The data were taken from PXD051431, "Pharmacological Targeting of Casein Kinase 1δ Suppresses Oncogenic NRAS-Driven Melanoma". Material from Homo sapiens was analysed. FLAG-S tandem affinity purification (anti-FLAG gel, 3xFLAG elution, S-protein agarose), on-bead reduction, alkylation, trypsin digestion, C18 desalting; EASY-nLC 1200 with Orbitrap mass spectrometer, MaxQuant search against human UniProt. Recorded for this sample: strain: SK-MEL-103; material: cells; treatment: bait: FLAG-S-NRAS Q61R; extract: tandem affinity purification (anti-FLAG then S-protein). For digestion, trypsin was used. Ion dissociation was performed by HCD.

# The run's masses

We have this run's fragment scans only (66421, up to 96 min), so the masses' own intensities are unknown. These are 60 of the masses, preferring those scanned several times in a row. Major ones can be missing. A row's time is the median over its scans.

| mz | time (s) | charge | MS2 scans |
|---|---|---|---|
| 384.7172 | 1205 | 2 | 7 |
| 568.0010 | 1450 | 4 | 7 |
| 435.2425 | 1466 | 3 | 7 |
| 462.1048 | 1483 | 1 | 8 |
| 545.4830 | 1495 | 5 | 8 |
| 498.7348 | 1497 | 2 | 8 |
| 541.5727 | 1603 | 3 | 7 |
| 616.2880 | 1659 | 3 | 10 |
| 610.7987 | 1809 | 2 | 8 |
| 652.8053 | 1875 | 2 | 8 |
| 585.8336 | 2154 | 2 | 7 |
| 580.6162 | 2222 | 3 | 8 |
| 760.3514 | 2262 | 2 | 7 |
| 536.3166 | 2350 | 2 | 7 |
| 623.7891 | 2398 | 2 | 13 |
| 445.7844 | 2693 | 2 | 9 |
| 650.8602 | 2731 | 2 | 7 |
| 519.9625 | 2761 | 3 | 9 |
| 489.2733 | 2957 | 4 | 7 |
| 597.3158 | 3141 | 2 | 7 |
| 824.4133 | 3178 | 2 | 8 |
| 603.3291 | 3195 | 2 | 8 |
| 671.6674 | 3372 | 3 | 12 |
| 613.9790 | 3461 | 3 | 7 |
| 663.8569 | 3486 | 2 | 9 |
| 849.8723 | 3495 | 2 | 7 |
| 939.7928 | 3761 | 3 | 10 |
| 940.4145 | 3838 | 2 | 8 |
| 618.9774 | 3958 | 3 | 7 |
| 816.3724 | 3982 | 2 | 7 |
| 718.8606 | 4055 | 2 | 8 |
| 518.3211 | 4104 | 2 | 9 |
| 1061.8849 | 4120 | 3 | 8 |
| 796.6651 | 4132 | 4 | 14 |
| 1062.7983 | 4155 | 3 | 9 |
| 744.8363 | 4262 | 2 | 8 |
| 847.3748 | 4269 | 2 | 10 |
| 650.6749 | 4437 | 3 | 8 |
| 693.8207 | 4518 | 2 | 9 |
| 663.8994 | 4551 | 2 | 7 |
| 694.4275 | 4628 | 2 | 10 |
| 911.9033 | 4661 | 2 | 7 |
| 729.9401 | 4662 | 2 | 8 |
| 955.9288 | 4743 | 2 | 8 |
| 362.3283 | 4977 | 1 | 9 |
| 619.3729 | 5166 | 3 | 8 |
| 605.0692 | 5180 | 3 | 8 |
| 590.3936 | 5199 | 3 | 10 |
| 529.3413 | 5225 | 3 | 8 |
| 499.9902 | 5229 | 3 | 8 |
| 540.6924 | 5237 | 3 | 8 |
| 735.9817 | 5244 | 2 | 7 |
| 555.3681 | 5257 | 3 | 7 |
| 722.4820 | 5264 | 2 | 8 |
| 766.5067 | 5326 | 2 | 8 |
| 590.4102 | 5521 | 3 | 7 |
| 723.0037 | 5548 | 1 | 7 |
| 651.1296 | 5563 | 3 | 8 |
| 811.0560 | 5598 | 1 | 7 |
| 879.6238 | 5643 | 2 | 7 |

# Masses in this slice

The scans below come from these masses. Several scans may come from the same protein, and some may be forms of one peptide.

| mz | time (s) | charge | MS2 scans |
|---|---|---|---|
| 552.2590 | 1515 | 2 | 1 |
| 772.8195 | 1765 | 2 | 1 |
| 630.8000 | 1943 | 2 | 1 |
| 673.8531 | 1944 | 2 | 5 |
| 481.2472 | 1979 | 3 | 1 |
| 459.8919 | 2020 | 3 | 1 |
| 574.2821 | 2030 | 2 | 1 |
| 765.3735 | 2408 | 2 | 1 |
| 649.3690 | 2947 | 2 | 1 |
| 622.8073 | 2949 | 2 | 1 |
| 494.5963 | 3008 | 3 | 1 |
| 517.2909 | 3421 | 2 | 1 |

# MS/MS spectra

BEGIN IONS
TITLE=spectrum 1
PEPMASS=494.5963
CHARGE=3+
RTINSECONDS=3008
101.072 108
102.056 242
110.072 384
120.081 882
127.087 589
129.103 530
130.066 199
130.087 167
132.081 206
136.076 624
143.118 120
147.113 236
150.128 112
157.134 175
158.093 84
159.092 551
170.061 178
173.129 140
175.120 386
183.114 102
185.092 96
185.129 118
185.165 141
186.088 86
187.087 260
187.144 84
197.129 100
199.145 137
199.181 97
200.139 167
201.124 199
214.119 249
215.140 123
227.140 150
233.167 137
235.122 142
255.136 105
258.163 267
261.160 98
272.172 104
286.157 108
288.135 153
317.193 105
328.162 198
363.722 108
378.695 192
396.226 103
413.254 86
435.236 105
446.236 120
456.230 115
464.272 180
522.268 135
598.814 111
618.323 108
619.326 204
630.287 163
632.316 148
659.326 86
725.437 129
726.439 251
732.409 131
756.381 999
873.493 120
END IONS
Ion assignments:
  175.120 y1 +R
  435.236 y3 +PY
  522.268 y4 +S
  659.326 y5 +H
  756.381 y6 +P
  378.695 y6++
  598.814 y11++
  286.157 b2 +VW
  158.093 y1-NH3
  258.163 a2
  214.119 int. GGV
  328.162 int. GGVN
  110.072 imm. H
  136.076 imm. Y
  159.092 imm. W
Candidate: VWGGVNIPHSPYR
Reliability: very strong, 99%

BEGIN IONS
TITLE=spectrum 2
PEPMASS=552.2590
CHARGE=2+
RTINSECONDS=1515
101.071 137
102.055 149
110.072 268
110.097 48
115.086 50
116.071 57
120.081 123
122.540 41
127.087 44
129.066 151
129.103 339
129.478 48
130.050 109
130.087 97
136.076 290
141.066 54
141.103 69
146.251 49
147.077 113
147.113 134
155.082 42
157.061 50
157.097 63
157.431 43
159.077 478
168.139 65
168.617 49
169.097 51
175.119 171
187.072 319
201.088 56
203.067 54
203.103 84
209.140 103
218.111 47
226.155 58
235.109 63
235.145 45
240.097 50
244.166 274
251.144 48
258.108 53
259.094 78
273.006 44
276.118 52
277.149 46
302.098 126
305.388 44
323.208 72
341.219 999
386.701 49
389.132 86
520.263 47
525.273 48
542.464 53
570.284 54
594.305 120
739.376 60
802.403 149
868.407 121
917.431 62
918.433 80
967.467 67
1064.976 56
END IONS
Ion assignments:
  147.113 y1 +K
  244.166 y2 +P
  341.219 y3 +P
  917.431 y8
  187.072 b2 +DA
  302.098 b3 +D
  389.132 b4 +S
  129.103 y1-H2O
  130.087 y1-NH3
  226.155 y2-H2O
  323.208 y3-H2O
  159.077 a2
Candidate: DADSC(cam)TIPPK
Reliability: very strong, 99%

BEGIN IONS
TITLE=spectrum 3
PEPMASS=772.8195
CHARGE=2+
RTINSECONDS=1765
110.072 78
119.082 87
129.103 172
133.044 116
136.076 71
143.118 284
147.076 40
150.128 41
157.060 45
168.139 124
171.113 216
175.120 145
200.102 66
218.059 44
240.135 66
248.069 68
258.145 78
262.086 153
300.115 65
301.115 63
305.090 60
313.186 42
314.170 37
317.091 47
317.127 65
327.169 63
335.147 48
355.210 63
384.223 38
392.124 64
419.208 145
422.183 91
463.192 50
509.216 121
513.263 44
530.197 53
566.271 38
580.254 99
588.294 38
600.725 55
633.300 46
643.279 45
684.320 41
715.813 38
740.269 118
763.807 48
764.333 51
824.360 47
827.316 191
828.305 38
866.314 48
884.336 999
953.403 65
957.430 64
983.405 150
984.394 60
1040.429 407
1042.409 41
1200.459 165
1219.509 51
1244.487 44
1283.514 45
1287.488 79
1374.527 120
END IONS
Ion assignments:
  175.120 y1 +R
  419.208 y3 +PM(ox)
  566.271 y4 +F
  824.360 y7 +SGN
  953.403 y8 +E
  1283.514 y11 +NSE
  262.086 b2 +TC(cam)
  763.807 parent-H2O++
  133.044 imm. C(cam)
Candidate: TC(cam)NSEESGNFPM(ox)R
Reliability: strong, 85%
Also possible: another sequence or form, very weak, 15%

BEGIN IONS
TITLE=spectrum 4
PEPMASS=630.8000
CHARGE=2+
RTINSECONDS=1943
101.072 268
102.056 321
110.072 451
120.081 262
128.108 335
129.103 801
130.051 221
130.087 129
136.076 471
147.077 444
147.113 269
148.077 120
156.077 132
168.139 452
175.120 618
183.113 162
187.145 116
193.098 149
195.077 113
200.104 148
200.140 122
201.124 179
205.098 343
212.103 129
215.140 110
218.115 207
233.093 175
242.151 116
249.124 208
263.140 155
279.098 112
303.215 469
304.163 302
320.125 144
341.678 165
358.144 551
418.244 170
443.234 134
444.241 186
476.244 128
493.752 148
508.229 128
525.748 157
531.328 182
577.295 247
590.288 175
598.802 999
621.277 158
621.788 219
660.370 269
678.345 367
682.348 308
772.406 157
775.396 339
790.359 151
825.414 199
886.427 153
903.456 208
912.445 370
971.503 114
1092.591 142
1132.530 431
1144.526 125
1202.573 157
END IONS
Ion assignments:
  147.113 y1 +K
  303.215 y2 +R
  418.244 y3 +D
  531.328 y4 +L
  660.370 y5 +E
  775.396 y6 +D
  903.456 y7 +Q
  525.748 y8++ +M(ox)
  358.144 b3 +(pyro)-QVM(ox)
  129.103 y1-H2O
  130.087 y1-NH3
  886.427 y7-NH3
  493.752 y8-CH4SO++
  1132.530 y9-NH3
  193.098 b2-H2O
  183.113 a2
  598.802 parent-CH4SO++
  621.788 parent-H2O++
  101.072 imm. Q
  102.056 imm. E
Candidate: (pyro)-QVM(ox)QDELDRK
Reliability: very strong, 99%

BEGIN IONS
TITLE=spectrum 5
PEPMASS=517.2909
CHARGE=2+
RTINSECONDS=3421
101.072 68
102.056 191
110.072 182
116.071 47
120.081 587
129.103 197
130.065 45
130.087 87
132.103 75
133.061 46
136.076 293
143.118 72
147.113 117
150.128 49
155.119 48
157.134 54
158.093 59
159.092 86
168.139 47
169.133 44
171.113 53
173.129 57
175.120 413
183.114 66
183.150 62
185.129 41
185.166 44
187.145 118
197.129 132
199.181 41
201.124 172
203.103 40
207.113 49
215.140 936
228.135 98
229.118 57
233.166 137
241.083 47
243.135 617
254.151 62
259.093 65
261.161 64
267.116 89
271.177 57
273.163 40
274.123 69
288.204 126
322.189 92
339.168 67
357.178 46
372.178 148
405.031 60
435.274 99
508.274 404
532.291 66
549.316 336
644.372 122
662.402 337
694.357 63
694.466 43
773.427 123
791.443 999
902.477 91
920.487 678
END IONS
Ion assignments:
  175.120 y1 +R
  322.189 y2 +F
  435.274 y3 +L
  549.316 y5 +GG
  662.402 y6 +L
  791.443 y7 +E
  920.487 y8 +E
  243.135 b2 +LE
  372.178 b3 +E
  158.093 y1-NH3
  532.291 y5-NH3
  773.427 y7-H2O
  902.477 y8-H2O
  215.140 a2
  143.118 int. LG-CO
  171.113 int. LG
  228.135 int. LGG
  233.166 int. LF-CO
  241.083 int. EE-H2O
  259.093 int. EE
  261.161 int. LF
  357.178 int. ELGG
  102.056 imm. E
  120.081 imm. F
Candidate: LEELGGLFR
Reliability: very strong, 99%

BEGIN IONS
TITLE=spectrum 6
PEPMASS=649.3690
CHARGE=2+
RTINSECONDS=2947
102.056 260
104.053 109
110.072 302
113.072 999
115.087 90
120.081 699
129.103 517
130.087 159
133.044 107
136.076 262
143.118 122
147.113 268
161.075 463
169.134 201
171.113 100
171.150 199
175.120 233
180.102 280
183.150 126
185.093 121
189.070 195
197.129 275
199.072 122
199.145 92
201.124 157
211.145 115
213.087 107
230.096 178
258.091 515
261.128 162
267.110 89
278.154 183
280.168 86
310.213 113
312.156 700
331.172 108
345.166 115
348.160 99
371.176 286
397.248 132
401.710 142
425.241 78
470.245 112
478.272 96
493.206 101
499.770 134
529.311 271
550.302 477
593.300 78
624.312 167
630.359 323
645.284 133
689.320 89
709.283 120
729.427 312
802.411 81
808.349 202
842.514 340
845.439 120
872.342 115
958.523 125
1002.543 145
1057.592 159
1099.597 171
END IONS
Ion assignments:
  175.120 y1 +R
  529.311 y5
  630.359 y6 +T
  729.427 y7 +V
  842.514 y8 +L
  1002.543 y9 +C(cam)
  1099.597 y10 +P
  550.302 y10++
  199.145 b2 +VV
  171.150 a2
  133.044 imm. C(cam)
Candidate: VVPC(cam)LVTPVTGR
Reliability: strong, 95%

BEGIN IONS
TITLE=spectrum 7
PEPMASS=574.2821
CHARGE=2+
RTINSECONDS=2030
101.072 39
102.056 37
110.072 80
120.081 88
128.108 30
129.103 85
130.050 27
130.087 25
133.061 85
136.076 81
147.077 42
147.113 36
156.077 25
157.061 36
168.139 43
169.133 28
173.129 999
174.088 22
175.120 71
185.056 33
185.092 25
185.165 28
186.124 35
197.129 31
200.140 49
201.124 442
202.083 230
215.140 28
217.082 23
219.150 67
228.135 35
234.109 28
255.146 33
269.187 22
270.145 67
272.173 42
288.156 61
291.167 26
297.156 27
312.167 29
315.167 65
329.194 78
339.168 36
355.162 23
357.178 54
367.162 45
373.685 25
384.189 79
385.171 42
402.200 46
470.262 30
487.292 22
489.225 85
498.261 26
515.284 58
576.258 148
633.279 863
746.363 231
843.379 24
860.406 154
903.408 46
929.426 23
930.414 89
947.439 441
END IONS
Ion assignments:
  175.120 y1 +R
  272.173 y2 +P
  329.194 y3 +G
  489.225 y4 +C(cam)
  576.258 y5 +S
  633.279 y6 +G
  746.363 y7 +L
  373.685 y7++
  402.200 b4
  515.284 b5 +L
  255.146 y2-NH3
  312.167 y3-NH3
  384.189 b4-H2O
  487.292 a5
Candidate: (cam)-SVSALGSC(cam)GPR
Reliability: moderate, 70%
Also possible: another sequence or form, very weak, 30%

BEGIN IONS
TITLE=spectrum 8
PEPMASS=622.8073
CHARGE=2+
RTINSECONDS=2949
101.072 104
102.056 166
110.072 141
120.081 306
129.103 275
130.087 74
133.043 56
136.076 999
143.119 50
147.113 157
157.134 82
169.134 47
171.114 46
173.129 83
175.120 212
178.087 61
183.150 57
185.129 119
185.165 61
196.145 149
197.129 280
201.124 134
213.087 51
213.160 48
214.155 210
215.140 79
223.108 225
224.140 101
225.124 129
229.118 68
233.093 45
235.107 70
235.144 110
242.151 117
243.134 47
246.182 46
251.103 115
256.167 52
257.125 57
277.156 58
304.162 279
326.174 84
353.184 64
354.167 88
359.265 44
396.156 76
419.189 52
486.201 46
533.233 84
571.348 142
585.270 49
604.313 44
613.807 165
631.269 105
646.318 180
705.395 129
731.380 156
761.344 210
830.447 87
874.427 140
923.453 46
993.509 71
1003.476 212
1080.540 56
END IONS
Ion assignments:
  175.120 y1 +R
  304.162 y2 +E
  419.189 y3 +D
  533.233 y4 +N
  646.318 y5 +L
  761.344 y6 +D
  874.427 y7 +L
  1003.476 y8 +E
  242.151 b2 +QL
  224.140 b2-H2O
  225.124 b2-NH3
  353.184 b3-H2O
  354.167 b3-NH3
  923.453 b8-H2O
  101.072 a1
  214.155 a2
  613.807 parent-H2O++
  102.056 imm. E
Candidate: QLELDLNDER
Reliability: strong, 90%
Probable co-eluting peptide: YSYVC(cam)PDLVK [z=2] - y1 147.113, y2 246.182, b2 251.103, y3 359.265, y5 571.348, y6 731.380, y7 830.447, y8 993.509, y9 1080.540

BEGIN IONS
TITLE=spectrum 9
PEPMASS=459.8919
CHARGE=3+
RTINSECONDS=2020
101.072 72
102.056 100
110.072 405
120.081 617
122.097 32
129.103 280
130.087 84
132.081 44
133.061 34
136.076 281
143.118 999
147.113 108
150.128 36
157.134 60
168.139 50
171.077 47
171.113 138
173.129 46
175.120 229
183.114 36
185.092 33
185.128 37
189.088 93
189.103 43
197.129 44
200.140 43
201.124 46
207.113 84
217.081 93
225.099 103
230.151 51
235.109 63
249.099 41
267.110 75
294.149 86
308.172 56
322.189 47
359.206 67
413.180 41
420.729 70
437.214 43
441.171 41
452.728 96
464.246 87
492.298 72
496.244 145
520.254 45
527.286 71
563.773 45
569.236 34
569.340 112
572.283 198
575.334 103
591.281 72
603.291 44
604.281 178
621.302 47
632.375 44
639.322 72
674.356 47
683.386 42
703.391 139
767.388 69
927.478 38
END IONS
Ion assignments:
  175.120 y1 +R
  322.189 y2 +F
  492.298 y4 +GI
  767.388 y6 +QM(ox)
  452.728 y7++ +H
  496.244 y8++ +S
  604.281 y10++ +SE
  171.113 b2 +GI
  575.334 y5-CH4SO
  703.391 y6-CH4SO
  420.729 y7-CH4SO++
  927.478 y8-CH4SO
  464.246 y8-CH4SO++
  572.283 y10-CH4SO++
  143.118 a2
  230.151 a3
  173.129 int. IS-CO
  183.114 int. IS-H2O
  189.088 int. SE-CO
  201.124 int. IS
  217.081 int. SE
  225.099 int. SH
  441.171 int. SESH
  101.072 imm. Q
  102.056 imm. E
  110.072 imm. H
  120.081 imm. F
Candidate: GISESHQM(ox)GIFR
Reliability: very strong, 99%

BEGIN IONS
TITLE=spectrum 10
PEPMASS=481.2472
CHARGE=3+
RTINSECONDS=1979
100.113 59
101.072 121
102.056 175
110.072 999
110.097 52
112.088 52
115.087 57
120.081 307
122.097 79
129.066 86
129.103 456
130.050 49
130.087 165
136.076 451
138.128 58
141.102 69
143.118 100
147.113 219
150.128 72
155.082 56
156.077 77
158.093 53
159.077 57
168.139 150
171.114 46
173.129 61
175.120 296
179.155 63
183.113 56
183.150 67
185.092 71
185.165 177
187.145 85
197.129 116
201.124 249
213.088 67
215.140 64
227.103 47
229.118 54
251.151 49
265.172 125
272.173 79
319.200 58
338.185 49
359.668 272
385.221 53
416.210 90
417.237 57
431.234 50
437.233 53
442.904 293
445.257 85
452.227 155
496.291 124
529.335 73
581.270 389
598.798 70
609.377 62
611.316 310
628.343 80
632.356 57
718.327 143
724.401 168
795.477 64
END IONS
Ion assignments:
  175.120 y1 +R
  338.185 y2 +Y
  452.227 y3 +N
  581.270 y4 +E
  718.327 y5 +H
  359.668 y5++
  416.210 y6++ +I
  442.904 y10+++
  229.118 b2 +DI
  385.221 b3 +R
  611.316 b5 +PE
  724.401 b6 +I
  431.234 b7++ +H
  158.093 y1-NH3
  598.798 y9-NH3++
  201.124 a2
  227.103 int. PE
  251.151 int. IH
  496.291 int. IRPE
  102.056 imm. E
  110.072 imm. H
  112.088 imm. R-NH3
  136.076 imm. Y
Candidate: DIRPEIHENYR
Reliability: very strong, 99%

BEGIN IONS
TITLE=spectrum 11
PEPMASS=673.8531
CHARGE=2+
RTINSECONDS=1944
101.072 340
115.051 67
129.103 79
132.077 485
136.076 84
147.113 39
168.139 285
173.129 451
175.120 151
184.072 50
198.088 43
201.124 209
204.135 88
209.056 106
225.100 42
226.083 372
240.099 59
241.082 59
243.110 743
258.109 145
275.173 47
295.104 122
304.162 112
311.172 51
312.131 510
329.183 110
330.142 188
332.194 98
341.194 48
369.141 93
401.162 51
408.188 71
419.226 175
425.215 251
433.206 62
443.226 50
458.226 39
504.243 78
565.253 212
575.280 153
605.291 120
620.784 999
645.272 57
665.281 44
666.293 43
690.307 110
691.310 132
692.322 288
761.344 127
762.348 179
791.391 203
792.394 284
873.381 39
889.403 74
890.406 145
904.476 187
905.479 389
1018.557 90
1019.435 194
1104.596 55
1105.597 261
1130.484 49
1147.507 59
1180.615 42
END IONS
Ion assignments:
  147.113 y1 +K
  204.135 y2 +G
  275.173 y3 +A
  332.194 y4 +G
  419.226 y5 +S
  605.291 y7 +GE
  692.322 y8 +S
  791.391 y9 +V
  904.476 y10 +I
  1104.596 y12 +SI
  243.110 b2 +NQ
  330.142 b3 +S
  443.226 b4 +I
  129.103 y1-H2O
  225.100 b2-H2O
  226.083 b2-NH3
  312.131 b3-H2O
  425.215 b4-H2O
  101.072 imm. Q
Candidate: NQSIIVSGESGAGK
Reliability: very strong, 99%
Probable co-eluting peptide: SLQEQADAAEER [z=2] - y1 175.120, b2 201.124, y2 304.162, b3 329.183, y3 433.206, b4 458.226, y4 504.243, y5 575.280, y6 690.307, y7 761.344, y8 889.403

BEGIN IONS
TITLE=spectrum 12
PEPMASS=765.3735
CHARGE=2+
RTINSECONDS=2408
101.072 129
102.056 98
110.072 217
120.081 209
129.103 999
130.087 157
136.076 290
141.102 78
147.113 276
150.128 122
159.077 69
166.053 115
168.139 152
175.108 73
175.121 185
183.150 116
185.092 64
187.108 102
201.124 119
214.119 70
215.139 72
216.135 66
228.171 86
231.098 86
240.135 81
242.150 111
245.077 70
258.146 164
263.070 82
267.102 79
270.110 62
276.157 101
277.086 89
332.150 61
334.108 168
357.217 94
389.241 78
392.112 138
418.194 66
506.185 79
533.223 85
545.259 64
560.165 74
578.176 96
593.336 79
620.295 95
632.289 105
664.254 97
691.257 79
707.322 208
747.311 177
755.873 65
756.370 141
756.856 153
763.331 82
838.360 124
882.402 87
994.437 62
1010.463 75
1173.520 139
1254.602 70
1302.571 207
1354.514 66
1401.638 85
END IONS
Ion assignments:
  147.113 y1 +K
  276.157 y2 +E
  389.241 y3 +L
  593.336 y5 +GF
  882.402 y7 +C(cam)E
  1010.463 y8 +Q
  1173.520 y9 +Y
  1302.571 y10 +E
  1401.638 y11 +V
  228.171 b2 +KV
  357.217 b3 +E
  994.437 b8
  1254.602 b10 +FL
  129.103 y1-H2O
  130.087 y1-NH3
  258.146 y2-H2O
  756.370 parent-H2O++
  756.856 parent-NH3++
  101.072 imm. Q
  102.056 imm. E
  120.081 imm. F
  136.076 imm. Y
Candidate: KVEYQC(cam)EGFLEK
Reliability: very strong, 99%

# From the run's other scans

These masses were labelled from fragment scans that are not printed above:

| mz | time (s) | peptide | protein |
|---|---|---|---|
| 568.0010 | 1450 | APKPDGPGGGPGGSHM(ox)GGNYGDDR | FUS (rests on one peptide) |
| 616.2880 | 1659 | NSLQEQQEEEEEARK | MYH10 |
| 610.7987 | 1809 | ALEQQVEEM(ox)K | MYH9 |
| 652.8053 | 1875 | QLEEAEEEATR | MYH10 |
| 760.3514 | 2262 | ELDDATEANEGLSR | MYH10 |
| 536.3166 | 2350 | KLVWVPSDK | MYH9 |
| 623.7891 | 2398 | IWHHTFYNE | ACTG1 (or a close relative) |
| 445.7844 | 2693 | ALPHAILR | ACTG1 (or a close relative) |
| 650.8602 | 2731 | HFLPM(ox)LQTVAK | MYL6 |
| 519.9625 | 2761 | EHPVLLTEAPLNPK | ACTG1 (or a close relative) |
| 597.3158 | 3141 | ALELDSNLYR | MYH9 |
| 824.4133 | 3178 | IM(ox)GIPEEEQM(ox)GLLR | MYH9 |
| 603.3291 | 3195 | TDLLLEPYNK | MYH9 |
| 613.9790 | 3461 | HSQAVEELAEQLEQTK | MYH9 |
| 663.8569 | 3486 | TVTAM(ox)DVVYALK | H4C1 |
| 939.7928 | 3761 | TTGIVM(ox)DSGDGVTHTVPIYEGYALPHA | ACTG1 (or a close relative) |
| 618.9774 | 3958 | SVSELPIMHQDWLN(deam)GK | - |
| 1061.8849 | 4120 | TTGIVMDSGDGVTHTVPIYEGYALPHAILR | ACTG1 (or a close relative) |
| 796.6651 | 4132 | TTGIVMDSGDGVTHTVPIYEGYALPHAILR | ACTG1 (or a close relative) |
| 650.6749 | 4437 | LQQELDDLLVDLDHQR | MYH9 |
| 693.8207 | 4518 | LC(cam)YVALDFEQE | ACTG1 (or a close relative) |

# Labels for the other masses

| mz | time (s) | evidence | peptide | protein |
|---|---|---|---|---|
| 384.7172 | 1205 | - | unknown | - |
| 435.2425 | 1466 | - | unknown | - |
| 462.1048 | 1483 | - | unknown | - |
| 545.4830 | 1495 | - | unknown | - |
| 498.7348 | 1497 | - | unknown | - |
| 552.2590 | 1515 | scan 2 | DADSC(cam)TIPPK | MYO5A |
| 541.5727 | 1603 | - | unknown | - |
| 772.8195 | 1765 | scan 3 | TC(cam)NSEESGNFPM(ox)R | GAS2L3 |
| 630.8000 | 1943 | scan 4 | (pyro)-QVM(ox)QDELDRK | MYO5A |
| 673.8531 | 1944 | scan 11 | NQSIIVSGESGAGK | MYO5A (or a close relative) |
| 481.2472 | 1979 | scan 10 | DIRPEIHENYR | ATP6V1G1 |
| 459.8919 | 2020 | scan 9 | GISESHQM(ox)GIFR | MYO5A |
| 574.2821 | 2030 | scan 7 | (cam)-SVSALGSC(cam)GPR (uncertain) | - |
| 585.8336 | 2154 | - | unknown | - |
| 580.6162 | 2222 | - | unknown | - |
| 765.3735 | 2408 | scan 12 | KVEYQC(cam)EGFLEK | MYO5A |
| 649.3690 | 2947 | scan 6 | VVPC(cam)LVTPVTGR | FLNB |
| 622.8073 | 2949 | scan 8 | QLELDLNDER | MYO5A |
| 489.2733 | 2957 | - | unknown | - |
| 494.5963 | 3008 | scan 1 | VWGGVNIPHSPYR | FLNB |
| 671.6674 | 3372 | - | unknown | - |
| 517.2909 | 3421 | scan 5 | LEELGGLFR | BMS1 |
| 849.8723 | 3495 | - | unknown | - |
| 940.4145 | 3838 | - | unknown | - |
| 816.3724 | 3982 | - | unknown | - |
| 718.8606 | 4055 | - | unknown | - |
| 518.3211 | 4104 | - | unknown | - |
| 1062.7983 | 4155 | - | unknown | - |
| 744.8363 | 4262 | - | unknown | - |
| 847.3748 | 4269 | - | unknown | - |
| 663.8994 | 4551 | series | probably an ethoxylated polymer, in a series 44.026 Da apart in neutral mass | - |
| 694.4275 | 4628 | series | probably an ethoxylated polymer, in a series 44.026 Da apart in neutral mass | - |
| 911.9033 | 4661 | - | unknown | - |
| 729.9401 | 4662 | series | probably an ethoxylated polymer, in a series 44.026 Da apart in neutral mass | - |
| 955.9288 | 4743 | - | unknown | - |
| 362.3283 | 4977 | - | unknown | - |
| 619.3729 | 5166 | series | probably an ethoxylated polymer, in a series 44.026 Da apart in neutral mass | - |
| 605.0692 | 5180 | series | probably an ethoxylated polymer, in a series 44.026 Da apart in neutral mass | - |
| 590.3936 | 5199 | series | probably an ethoxylated polymer, in a series 44.026 Da apart in neutral mass | - |
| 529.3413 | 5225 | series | probably an ethoxylated polymer, in a series 44.026 Da apart in neutral mass | - |
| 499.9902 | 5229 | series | probably an ethoxylated polymer, in a series 44.026 Da apart in neutral mass | - |
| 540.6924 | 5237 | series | probably an ethoxylated polymer, in a series 44.026 Da apart in neutral mass | - |
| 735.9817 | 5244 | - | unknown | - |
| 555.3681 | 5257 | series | probably an ethoxylated polymer, in a series 44.026 Da apart in neutral mass | - |
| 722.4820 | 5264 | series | probably an ethoxylated polymer, in a series 44.026 Da apart in neutral mass | - |
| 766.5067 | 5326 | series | probably an ethoxylated polymer, in a series 44.026 Da apart in neutral mass | - |
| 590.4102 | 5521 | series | probably an ethoxylated polymer, in a series 44.026 Da apart in neutral mass | - |
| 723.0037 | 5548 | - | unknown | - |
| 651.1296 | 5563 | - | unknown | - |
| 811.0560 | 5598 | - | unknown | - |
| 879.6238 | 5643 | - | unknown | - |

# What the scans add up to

- Scans 1 and 6: 2 peptides of Filamin-B (FLNB, O75369). These scans cover residues 721-733 and 988-999 of its 2602 residues.
- Scans 2, 4, 8, 9, 11 and 12: 6 peptides of Unconventional myosin-Va (MYO5A, Q9Y4I1). These scans cover residues 156-169, 316-327, 344-353, 556-567, 1066-1075 and 1170-1179 of its 1855 residues. 1 of the peptides could also come from a close relative.